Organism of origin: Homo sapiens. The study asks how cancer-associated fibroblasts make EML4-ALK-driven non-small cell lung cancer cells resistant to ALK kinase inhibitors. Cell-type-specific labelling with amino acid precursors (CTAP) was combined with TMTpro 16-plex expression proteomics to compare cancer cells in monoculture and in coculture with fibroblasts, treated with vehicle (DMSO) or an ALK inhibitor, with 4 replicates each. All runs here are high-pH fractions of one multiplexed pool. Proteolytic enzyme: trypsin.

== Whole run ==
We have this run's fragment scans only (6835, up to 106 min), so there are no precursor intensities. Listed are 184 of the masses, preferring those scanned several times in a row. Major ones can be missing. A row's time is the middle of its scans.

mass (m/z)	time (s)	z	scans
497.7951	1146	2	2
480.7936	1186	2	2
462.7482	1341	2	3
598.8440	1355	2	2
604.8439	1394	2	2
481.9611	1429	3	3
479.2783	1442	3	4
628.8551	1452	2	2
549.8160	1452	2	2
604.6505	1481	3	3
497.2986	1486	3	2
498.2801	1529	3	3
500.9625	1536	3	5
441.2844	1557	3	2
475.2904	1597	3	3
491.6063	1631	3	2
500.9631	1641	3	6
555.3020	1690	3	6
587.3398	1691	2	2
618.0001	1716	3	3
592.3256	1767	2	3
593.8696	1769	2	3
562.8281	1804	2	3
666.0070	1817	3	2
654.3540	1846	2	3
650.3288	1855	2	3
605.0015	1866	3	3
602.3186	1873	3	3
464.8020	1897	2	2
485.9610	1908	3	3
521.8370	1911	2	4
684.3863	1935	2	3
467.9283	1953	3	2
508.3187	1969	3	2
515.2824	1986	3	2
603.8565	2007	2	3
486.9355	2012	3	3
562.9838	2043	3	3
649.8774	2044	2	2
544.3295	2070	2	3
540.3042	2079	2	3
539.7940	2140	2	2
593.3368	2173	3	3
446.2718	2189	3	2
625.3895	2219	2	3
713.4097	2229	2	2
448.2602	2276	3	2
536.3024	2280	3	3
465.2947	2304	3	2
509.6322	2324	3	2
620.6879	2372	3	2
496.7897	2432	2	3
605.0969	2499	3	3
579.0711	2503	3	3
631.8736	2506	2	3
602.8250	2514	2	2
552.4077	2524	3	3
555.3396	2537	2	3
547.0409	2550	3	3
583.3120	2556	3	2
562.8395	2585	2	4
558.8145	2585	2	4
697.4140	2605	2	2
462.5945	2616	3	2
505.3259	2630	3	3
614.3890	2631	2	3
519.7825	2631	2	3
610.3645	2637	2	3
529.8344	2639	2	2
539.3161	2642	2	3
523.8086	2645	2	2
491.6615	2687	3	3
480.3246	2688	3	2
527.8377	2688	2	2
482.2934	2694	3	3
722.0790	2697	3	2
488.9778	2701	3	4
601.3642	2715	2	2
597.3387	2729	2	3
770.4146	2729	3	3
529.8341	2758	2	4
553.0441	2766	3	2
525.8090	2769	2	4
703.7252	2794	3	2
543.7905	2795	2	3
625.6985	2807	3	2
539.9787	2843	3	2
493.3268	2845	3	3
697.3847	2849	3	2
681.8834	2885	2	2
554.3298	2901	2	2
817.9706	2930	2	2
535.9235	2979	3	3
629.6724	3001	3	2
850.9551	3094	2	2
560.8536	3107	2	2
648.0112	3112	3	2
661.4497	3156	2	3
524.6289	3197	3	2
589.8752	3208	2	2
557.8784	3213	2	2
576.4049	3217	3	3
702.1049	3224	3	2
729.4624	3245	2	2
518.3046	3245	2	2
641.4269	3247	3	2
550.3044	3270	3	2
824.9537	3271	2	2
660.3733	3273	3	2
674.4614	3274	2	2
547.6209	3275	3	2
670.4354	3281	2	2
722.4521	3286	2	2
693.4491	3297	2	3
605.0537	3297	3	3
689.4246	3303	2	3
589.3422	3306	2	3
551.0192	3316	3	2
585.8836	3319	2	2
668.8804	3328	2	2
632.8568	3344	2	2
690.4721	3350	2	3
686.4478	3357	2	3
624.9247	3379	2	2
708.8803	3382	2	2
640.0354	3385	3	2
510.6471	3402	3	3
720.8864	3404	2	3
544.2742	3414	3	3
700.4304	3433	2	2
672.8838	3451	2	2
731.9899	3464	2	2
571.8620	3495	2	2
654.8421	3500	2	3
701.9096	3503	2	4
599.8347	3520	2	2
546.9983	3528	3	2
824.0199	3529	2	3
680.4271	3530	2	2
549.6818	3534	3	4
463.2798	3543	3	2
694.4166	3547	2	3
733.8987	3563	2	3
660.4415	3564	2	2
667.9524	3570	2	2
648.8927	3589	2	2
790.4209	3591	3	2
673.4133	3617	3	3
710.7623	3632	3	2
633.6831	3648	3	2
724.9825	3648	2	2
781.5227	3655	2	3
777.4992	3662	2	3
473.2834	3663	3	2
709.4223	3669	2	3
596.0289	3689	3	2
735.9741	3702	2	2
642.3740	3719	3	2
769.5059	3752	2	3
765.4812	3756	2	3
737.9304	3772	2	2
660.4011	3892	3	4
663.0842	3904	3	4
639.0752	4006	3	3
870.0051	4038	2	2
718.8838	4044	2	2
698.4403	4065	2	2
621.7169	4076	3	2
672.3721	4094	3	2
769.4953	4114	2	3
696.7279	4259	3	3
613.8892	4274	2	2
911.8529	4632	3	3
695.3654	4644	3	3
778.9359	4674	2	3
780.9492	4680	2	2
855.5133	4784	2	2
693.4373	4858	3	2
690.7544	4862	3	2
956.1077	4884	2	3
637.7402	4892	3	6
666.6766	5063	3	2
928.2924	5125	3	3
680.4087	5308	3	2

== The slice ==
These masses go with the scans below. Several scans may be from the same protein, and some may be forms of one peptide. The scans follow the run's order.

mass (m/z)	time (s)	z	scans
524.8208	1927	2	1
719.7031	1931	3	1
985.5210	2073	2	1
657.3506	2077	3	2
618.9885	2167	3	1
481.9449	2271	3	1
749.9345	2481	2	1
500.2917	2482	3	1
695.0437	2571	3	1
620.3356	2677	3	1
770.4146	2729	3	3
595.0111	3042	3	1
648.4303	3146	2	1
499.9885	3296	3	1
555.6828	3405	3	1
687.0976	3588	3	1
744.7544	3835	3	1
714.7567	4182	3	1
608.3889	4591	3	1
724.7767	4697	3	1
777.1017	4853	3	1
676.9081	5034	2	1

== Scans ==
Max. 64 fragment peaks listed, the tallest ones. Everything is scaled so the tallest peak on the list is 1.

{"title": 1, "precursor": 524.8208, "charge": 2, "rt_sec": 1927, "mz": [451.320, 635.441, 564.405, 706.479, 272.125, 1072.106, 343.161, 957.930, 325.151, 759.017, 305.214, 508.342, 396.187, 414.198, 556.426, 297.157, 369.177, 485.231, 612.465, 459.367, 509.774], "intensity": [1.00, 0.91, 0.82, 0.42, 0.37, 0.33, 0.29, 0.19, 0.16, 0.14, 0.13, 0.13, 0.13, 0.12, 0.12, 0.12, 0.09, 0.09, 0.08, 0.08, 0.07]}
Candidate peptides:
1. EAAAAALK(tmtpro) | very high, 99%
Fragment ions:
| m/z | ion |
|---|---|
| 272.125 | b3+ |
| 305.214 | cleaved tag |
| 325.151 | b4-H2O+ |
| 343.161 | b4+ |
| 396.187 | b5-H2O+ |
| 414.198 | b5+ |
| 451.320 | y1+ |
| 485.231 | b6+ |
| 564.405 | y2+ |
| 635.441 | y3+ |
| 706.479 | y4+ |

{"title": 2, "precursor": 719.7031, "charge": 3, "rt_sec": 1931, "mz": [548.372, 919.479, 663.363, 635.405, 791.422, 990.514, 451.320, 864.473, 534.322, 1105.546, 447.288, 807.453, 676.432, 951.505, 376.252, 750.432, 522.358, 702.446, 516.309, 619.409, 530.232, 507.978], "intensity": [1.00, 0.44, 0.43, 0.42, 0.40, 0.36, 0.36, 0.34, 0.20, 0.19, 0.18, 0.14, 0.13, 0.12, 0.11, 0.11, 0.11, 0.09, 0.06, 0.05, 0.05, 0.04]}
Candidate peptides:
1. (tmtpro)-AASEQQADTSGGDSPK(tmtpro) | very high, 99%
Fragment ions:
| m/z | ion |
|---|---|
| 376.252 | b1+ |
| 447.288 | b2+ |
| 451.320 | y1+ |
| 516.309 | b3-H2O+ |
| 534.322 | b3+ |
| 548.372 | y2+ |
| 635.405 | y3+ |
| 663.363 | b4+ |
| 750.432 | y4+ |
| 791.422 | b5+ |
| 807.453 | y5+ |
| 864.473 | y6+ |
| 919.479 | b6+ |
| 951.505 | y7+ |
| 990.514 | b7+ |
| 1105.546 | b8+ |

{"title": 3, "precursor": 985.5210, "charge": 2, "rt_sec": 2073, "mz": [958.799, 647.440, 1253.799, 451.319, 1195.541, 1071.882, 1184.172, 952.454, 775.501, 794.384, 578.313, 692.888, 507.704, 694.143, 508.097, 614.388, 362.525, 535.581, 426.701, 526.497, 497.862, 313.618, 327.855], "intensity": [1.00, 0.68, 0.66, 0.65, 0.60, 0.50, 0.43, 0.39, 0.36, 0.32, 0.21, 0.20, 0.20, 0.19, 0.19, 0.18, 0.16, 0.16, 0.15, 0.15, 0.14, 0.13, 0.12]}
Candidate peptides:
1. (tmtpro)-GSETDSAQDQPVK(tmtpro) | very high, 99%
Fragment ions:
| m/z | ion |
|---|---|
| 451.319 | y1+ |
| 578.313 | b3+ |
| 647.440 | y3+ |
| 775.501 | y4+ |
| 794.384 | b5+ |
| 952.454 | b7+ |
| 1195.541 | b9+ |

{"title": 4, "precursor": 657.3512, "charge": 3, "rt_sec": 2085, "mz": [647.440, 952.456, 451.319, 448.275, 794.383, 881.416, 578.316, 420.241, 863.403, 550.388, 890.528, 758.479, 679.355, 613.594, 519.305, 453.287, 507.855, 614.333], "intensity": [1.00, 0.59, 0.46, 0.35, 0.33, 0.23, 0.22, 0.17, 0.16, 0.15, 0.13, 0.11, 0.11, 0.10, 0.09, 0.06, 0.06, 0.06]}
Same neutral mass as scan 3, at another charge and at about the same time. Shared peaks include that scan's b5+, b7+, y1+ and y3+.
Candidate peptides:
1. (tmtpro)-GSETDSAQDQPVK(tmtpro) | very high, 99%
Fragment ions:
| m/z | ion |
|---|---|
| 451.319 | y1+ |
| 550.388 | y2+ |
| 647.440 | y3+ |
| 679.355 | b4+ |
| 758.479 | y4-NH3+ |
| 794.383 | b5+ |
| 863.403 | b6-H2O+ |
| 881.416 | b6+ |
| 890.528 | y5+ |
| 952.456 | b7+ |

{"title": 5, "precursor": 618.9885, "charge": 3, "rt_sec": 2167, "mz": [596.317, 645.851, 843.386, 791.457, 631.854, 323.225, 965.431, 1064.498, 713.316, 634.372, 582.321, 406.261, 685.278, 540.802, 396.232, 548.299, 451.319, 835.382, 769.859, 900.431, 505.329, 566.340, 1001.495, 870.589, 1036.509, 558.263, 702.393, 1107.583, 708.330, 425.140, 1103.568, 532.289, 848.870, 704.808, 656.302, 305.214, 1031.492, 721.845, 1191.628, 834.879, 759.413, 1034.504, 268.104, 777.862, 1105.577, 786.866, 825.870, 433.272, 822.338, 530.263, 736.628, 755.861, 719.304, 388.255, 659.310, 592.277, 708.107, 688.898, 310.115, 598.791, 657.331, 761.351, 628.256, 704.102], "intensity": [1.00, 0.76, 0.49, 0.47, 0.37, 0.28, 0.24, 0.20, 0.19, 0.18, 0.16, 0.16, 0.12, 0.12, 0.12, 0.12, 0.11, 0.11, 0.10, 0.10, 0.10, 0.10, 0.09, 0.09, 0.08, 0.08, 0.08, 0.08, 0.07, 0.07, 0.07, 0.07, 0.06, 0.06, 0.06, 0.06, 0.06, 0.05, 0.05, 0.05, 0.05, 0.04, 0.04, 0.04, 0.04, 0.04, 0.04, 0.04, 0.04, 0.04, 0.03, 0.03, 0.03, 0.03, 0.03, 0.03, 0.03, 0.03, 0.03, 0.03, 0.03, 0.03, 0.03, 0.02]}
Candidate peptides:
1. (tmtpro)-GADC(cam)QEVPQDK(tmtpro) | very high, 99%
Fragment ions:
| m/z | ion |
|---|---|
| 305.214 | cleaved tag |
| 396.232 | y4++ |
| 433.272 | b2+ |
| 451.319 | y1+ |
| 548.299 | b3+ |
| 566.340 | y2+ |
| 708.330 | b4+ |
| 791.457 | y4+ |
| 965.431 | b6+ |
| 1036.509 | a7+ |
| 1064.498 | b7+ |

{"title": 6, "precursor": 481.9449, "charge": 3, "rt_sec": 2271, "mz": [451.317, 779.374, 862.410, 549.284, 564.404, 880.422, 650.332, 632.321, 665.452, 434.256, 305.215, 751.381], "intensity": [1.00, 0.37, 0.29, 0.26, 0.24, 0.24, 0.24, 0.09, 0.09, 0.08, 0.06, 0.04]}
Candidate peptides:
1. (tmtpro)-EDTETIK(tmtpro) | high, 90%
2. (tmtpro)-EDTETLK(tmtpro) | very low, 5%
Fragment ions for the first candidate:
| m/z | ion |
|---|---|
| 305.215 | cleaved tag |
| 434.256 | b1+ |
| 451.317 | y1+ |
| 549.284 | b2+ |
| 564.404 | y2+ |
| 632.321 | b3-H2O+ |
| 650.332 | b3+ |
| 665.452 | y3+ |
| 751.381 | a4+ |
| 779.374 | b4+ |
| 862.410 | b5-H2O+ |
| 880.422 | b5+ |

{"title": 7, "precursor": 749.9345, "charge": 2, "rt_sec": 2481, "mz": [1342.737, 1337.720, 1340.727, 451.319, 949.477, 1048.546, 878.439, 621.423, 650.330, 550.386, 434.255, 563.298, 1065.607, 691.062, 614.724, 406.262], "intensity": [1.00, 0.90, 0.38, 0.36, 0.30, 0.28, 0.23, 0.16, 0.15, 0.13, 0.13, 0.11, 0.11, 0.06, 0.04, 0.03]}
Candidate peptides:
1. (tmtpro)-EESVEAVK(tmtpro) | very high, 99%
Fragment ions:
| m/z | ion |
|---|---|
| 406.262 | a1+ |
| 434.255 | b1+ |
| 451.319 | y1+ |
| 550.386 | y2+ |
| 563.298 | b2+ |
| 621.423 | y3+ |
| 650.330 | b3+ |
| 878.439 | b5+ |
| 949.477 | b6+ |
| 1048.546 | b7+ |
| 1065.607 | y7+ |

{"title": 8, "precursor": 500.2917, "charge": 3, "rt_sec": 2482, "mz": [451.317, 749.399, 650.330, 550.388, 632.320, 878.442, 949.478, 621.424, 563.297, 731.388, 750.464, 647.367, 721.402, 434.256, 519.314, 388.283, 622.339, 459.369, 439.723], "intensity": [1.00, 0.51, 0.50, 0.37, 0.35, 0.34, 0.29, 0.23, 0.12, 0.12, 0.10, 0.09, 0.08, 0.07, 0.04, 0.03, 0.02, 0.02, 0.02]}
The same neutral mass as scan 7, in a different charge state and at about the same time. Shared peaks include scan 7's b1+, b2+, b3+, b5+, b6+, y1+, y2+ and y3+.
Candidate peptides:
1. (tmtpro)-EESVEAVK(tmtpro) | very high, 99%
Fragment ions:
| m/z | ion |
|---|---|
| 434.256 | b1+ |
| 451.317 | y1+ |
| 550.388 | y2+ |
| 563.297 | b2+ |
| 621.424 | y3+ |
| 622.339 | a3+ |
| 632.320 | b3-H2O+ |
| 650.330 | b3+ |
| 721.402 | a4+ |
| 731.388 | b4-H2O+ |
| 749.399 | b4+ |
| 750.464 | y4+ |
| 878.442 | b5+ |
| 949.478 | b6+ |

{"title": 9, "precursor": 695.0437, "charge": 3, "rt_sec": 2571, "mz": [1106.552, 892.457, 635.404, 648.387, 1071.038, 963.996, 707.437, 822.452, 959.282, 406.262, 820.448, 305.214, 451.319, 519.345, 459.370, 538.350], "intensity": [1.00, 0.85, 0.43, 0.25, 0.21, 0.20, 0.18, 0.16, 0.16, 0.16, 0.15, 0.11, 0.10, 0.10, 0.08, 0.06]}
Candidate peptides:
1. (tmtpro)-TLEEDVDDRAPSK(tmtpro) | very high, 99%
Fragment ions:
| m/z | ion |
|---|---|
| 305.214 | cleaved tag |
| 406.262 | b1+ |
| 451.319 | y1+ |
| 519.345 | b2+ |
| 538.350 | y2+ |
| 635.404 | y3+ |
| 648.387 | b3+ |
| 892.457 | b5+ |
| 1106.552 | b7+ |

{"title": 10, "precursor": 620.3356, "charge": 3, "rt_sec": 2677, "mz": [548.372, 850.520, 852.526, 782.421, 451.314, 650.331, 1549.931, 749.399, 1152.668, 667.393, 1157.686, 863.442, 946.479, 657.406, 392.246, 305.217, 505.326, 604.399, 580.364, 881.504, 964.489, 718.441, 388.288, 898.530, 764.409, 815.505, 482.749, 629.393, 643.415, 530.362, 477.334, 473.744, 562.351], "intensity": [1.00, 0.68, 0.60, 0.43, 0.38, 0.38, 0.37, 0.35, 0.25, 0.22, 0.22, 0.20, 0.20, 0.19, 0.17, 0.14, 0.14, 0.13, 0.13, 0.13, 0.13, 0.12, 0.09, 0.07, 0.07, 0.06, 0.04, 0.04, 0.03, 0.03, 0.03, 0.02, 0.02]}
Candidate peptides:
1. (tmtpro)-TEDVNTLDSEK(tmtpro) | very high, 99%
Fragment ions:
| m/z | ion |
|---|---|
| 451.314 | y1+ |
| 562.351 | y2-H2O+ |
| 580.364 | y2+ |
| 650.331 | b3+ |
| 667.393 | y3+ |
| 749.399 | b4+ |
| 764.409 | y4-H2O+ |
| 782.421 | y4+ |
| 863.442 | b5+ |
| 946.479 | b6-H2O+ |
| 964.489 | b6+ |

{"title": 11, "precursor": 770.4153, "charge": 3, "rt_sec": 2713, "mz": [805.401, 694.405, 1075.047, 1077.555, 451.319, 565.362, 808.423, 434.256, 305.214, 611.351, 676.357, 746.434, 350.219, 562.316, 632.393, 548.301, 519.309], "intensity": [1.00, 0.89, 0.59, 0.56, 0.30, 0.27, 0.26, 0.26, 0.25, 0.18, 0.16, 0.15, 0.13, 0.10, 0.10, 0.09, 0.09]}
Candidate peptides:
1. (tmtpro)-ENQEPLRSLEDENK(tmtpro) | very high, 99%
Fragment ions:
| m/z | ion |
|---|---|
| 305.214 | cleaved tag |
| 434.256 | b1+ |
| 451.319 | y1+ |
| 548.301 | b2+ |
| 565.362 | y2+ |
| 676.357 | b3+ |
| 694.405 | y3+ |
| 805.401 | b4+ |
| 808.423 | b11++ |

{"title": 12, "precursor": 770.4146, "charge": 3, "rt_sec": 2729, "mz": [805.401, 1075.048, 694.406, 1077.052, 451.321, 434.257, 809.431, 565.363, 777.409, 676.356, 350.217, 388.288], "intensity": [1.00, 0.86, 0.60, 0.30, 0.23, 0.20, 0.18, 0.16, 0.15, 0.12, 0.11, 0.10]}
The same precursor as scan 11 and at about the same time. Shared peaks include that scan's b1+, b3+, b4+, y1+, y2+ and y3+.
Candidate peptides:
1. (tmtpro)-ENQEPLRSLEDENK(tmtpro) | very high, 99%
Fragment ions:
| m/z | ion |
|---|---|
| 434.257 | b1+ |
| 451.321 | y1+ |
| 565.363 | y2+ |
| 676.356 | b3+ |
| 694.406 | y3+ |
| 777.409 | a4+ |
| 805.401 | b4+ |
| 809.431 | y4+ |

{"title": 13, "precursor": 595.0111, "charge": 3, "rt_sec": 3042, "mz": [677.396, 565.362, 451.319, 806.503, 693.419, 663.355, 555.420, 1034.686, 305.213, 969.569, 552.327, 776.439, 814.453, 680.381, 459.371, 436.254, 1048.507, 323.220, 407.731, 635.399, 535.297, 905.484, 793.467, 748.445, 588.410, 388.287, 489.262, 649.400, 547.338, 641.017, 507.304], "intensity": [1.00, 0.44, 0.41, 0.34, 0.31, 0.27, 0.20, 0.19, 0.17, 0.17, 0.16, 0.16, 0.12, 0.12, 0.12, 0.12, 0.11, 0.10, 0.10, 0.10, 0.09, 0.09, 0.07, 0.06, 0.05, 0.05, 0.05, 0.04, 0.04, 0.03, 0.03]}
Candidate peptides:
1. (tmtpro)-MLQHYLQNK(tmtpro) | very high, 99%
Fragment ions:
| m/z | ion |
|---|---|
| 305.213 | cleaved tag |
| 407.731 | b4++ |
| 436.254 | b1+ |
| 451.319 | y1+ |
| 489.262 | b5++ |
| 565.362 | y2+ |
| 649.400 | a3+ |
| 677.396 | b3+ |
| 693.419 | y3+ |
| 806.503 | y4+ |
| 814.453 | b4+ |
| 969.569 | y5+ |

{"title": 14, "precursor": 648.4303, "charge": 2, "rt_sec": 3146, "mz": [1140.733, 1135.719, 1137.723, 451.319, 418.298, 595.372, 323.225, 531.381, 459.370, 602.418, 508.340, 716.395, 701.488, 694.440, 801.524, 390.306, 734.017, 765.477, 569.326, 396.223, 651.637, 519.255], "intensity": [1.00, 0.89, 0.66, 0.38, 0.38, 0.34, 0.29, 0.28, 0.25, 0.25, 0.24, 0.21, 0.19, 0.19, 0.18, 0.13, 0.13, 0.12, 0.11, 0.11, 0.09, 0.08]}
Candidate peptides:
1. (tmtpro)-LLAVSGK(tmtpro) | very high, 99%
Fragment ions:
| m/z | ion |
|---|---|
| 390.306 | a1+ |
| 418.298 | b1+ |
| 451.319 | y1+ |
| 508.340 | y2+ |
| 531.381 | b2+ |
| 595.372 | y3+ |
| 602.418 | b3+ |
| 694.440 | y4+ |
| 701.488 | b4+ |
| 765.477 | y5+ |

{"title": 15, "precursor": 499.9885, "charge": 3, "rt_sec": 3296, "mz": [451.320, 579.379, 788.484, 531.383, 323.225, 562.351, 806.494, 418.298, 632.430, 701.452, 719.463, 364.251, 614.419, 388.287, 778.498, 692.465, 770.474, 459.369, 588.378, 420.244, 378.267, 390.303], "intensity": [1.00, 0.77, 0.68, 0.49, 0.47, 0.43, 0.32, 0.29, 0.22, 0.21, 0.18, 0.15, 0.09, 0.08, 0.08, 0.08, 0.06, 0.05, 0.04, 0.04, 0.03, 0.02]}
Candidate peptides:
1. (tmtpro)-LLTSSLQK(tmtpro) | very high, 99%
Fragment ions:
| m/z | ion |
|---|---|
| 390.303 | a1+ |
| 418.298 | b1+ |
| 451.320 | y1+ |
| 531.383 | b2+ |
| 562.351 | y2-NH3+ |
| 579.379 | y2+ |
| 614.419 | b3-H2O+ |
| 632.430 | b3+ |
| 692.465 | y3+ |
| 701.452 | b4-H2O+ |
| 719.463 | b4+ |
| 778.498 | a5+ |
| 788.484 | b5-H2O+ |
| 806.494 | b5+ |

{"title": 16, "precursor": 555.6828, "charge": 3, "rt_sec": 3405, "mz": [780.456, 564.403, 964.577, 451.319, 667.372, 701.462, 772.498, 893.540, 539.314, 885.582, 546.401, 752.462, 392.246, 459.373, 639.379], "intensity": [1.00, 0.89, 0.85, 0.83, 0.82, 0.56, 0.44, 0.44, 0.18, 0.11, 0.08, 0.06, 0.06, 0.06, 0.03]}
Candidate peptides:
1. (tmtpro)-SFQIIAHLK(tmtpro) | very high, 99%
Fragment ions:
| m/z | ion |
|---|---|
| 392.246 | b1+ |
| 451.319 | y1+ |
| 539.314 | b2+ |
| 564.403 | y2+ |
| 639.379 | a3+ |
| 667.372 | b3+ |
| 701.462 | y3+ |
| 752.462 | a4+ |
| 772.498 | y4+ |
| 780.456 | b4+ |
| 885.582 | y5+ |
| 893.540 | b5+ |
| 964.577 | b6+ |

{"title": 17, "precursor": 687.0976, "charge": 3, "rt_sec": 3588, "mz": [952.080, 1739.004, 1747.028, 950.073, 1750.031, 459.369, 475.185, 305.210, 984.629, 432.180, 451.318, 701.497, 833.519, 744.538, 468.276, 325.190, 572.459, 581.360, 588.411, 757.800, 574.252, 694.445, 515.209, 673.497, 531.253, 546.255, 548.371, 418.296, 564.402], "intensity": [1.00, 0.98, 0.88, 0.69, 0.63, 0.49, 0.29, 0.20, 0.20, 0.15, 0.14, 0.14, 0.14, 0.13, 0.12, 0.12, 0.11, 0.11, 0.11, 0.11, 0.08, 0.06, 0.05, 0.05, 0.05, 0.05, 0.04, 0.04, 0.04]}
Candidate peptides: no reliable match

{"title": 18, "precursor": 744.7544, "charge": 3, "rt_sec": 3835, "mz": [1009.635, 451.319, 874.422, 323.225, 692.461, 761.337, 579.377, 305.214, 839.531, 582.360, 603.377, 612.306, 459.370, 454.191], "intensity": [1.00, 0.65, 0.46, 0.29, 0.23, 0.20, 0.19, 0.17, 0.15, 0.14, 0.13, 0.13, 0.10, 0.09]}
Candidate peptides:
1. (tmtpro)-ANIMRMSDGLFLQK(tmtpro) | high, 90%
Fragment ions:
| m/z | ion |
|---|---|
| 305.214 | cleaved tag |
| 451.319 | y1+ |
| 579.377 | y2+ |
| 603.377 | b3+ |
| 612.306 | b8++ |
| 692.461 | y3+ |
| 839.531 | y4+ |
| 1009.635 | y6+ |

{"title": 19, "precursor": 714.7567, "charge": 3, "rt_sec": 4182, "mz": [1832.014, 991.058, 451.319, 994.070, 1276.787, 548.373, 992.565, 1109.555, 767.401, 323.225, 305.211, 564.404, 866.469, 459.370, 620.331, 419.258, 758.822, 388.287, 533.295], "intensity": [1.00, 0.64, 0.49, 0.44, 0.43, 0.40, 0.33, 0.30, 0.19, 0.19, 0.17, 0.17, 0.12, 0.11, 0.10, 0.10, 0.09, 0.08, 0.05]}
Candidate peptides:
1. (tmtpro)-NNSFVNEIISRIK(tmtpro) | very high, 99%
Fragment ions:
| m/z | ion |
|---|---|
| 419.258 | b1+ |
| 451.319 | y1+ |
| 533.295 | b2+ |
| 564.404 | y2+ |
| 620.331 | b3+ |
| 767.401 | b4+ |
| 866.469 | b5+ |
| 1109.555 | b7+ |
| 1276.787 | y8+ |

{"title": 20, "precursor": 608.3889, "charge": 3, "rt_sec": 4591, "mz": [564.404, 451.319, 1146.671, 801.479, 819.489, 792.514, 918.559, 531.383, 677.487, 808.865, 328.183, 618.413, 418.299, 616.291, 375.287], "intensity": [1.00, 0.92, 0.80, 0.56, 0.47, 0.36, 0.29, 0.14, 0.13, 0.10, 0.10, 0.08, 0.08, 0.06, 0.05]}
Candidate peptides:
1. (tmtpro)-LLSGGSVLDIIK(tmtpro) | very high, 99%
Fragment ions:
| m/z | ion |
|---|---|
| 418.299 | b1+ |
| 451.319 | y1+ |
| 531.383 | b2+ |
| 564.404 | y2+ |
| 618.413 | b3+ |
| 677.487 | y3+ |
| 792.514 | y4+ |
| 801.479 | b6-H2O+ |
| 819.489 | b6+ |
| 918.559 | b7+ |
| 1146.671 | b9+ |

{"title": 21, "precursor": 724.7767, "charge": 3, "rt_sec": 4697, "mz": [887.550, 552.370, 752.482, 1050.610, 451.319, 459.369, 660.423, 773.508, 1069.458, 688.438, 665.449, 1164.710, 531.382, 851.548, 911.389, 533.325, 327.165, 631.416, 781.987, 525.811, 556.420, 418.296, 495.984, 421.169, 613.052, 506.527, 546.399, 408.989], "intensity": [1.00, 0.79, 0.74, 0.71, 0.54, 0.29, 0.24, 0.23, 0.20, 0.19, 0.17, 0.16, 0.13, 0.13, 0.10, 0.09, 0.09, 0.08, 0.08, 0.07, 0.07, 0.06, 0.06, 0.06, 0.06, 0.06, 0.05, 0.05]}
Candidate peptides:
1. (tmtpro)-LIELNYLGTVSLTK(tmtpro) | very high, 99%
Fragment ions:
| m/z | ion |
|---|---|
| 418.296 | b1+ |
| 451.319 | y1+ |
| 531.382 | b2+ |
| 552.370 | y2+ |
| 660.423 | b3+ |
| 665.449 | y3+ |
| 752.482 | y4+ |
| 773.508 | b4+ |
| 851.548 | y5+ |
| 887.550 | b5+ |
| 1050.610 | b6+ |

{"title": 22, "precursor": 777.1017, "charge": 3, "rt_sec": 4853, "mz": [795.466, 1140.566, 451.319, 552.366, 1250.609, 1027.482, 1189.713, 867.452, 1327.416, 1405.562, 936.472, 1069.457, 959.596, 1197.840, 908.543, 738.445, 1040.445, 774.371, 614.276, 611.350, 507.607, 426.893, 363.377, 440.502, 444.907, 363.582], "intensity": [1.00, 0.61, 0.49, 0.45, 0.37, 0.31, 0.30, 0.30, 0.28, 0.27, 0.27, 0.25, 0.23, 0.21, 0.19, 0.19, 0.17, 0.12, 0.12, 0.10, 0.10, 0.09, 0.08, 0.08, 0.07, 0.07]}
Candidate peptides:
1. (tmtpro)-EFSAQC(cam)IPALLGWTK(tmtpro) | very high, 99%
Fragment ions:
| m/z | ion |
|---|---|
| 451.319 | y1+ |
| 552.366 | y2+ |
| 738.445 | y3+ |
| 795.466 | y4+ |
| 867.452 | b5+ |
| 908.543 | y5+ |
| 1027.482 | b6+ |
| 1140.566 | b7+ |
| 1189.713 | y8+ |

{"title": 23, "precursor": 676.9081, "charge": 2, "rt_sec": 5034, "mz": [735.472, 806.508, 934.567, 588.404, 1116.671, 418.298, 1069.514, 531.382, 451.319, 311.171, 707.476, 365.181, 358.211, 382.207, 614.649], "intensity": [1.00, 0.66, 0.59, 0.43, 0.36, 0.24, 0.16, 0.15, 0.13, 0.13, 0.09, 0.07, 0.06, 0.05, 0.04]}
Candidate peptides:
1. (tmtpro)-LIGFAQLSIS | very high, 99%
Fragment ions:
| m/z | ion |
|---|---|
| 418.298 | b1+ |
| 531.382 | b2+ |
| 588.404 | b3+ |
| 707.476 | a4+ |
| 735.472 | b4+ |
| 806.508 | b5+ |
| 934.567 | b6+ |
| 1116.671 | b8-H2O+ |

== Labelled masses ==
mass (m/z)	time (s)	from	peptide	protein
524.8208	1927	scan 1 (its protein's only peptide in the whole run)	EAAAAALK(tmtpro)	NQO1 (rests on one peptide)
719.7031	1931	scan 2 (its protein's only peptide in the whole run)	(tmtpro)-AASEQQADTSGGDSPK(tmtpro)	FOXK1 (rests on one peptide)
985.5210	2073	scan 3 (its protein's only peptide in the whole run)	(tmtpro)-GSETDSAQDQPVK(tmtpro)	NMT1 (rests on one peptide)
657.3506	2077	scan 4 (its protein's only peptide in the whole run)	(tmtpro)-GSETDSAQDQPVK(tmtpro)	NMT1 (rests on one peptide)
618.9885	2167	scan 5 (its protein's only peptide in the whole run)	(tmtpro)-GADC(cam)QEVPQDK(tmtpro)	ATRX (rests on one peptide)
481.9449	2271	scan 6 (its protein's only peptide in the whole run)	(tmtpro)-EDTETIK(tmtpro)	GFPT1 (or a close relative) (rests on one peptide)
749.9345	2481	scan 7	(tmtpro)-EESVEAVK(tmtpro)	NES
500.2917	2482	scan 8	(tmtpro)-EESVEAVK(tmtpro)	NES
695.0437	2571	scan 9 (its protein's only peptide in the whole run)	(tmtpro)-TLEEDVDDRAPSK(tmtpro)	GNL2 (rests on one peptide)
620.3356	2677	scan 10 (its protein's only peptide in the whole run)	(tmtpro)-TEDVNTLDSEK(tmtpro)	ANKRD44 (rests on one peptide)
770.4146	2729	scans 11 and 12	(tmtpro)-ENQEPLRSLEDENK(tmtpro)	NES
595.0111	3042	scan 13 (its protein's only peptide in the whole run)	(tmtpro)-MLQHYLQNK(tmtpro)	NUP188 (rests on one peptide)
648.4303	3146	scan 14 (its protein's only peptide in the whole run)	(tmtpro)-LLAVSGK(tmtpro)	PAPPA (or a close relative) (rests on one peptide)
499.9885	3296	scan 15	(tmtpro)-LLTSSLQK(tmtpro)	PPFIBP1
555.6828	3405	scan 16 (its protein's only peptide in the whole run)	(tmtpro)-SFQIIAHLK(tmtpro)	IKBIP (rests on one peptide)
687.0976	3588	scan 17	not assigned	-
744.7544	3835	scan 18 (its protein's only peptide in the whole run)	(tmtpro)-ANIMRMSDGLFLQK(tmtpro)	IDH3A (rests on one peptide)
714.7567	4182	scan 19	(tmtpro)-NNSFVNEIISRIK(tmtpro)	MSH2
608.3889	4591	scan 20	(tmtpro)-LLSGGSVLDIIK(tmtpro)	OXSR1
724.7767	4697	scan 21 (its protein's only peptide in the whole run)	(tmtpro)-LIELNYLGTVSLTK(tmtpro)	DHRS7 (rests on one peptide)
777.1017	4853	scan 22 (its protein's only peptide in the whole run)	(tmtpro)-EFSAQC(cam)IPALLGWTK(tmtpro)	LTN1 (rests on one peptide)
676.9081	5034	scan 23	(tmtpro)-LIGFAQLSIS	OXSR1

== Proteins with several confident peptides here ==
- Scans 7, 8, 11 and 12: 2 peptides of Nestin (NES, P48681). These scans cover residues 695-708 and 812-819 of its 1621 residues.
- Scans 20 and 23: 2 peptides of Serine/threonine-protein kinase OSR1 (OXSR1, O95747). These scans cover residues 94-105 and 518-527 of its 527 residues.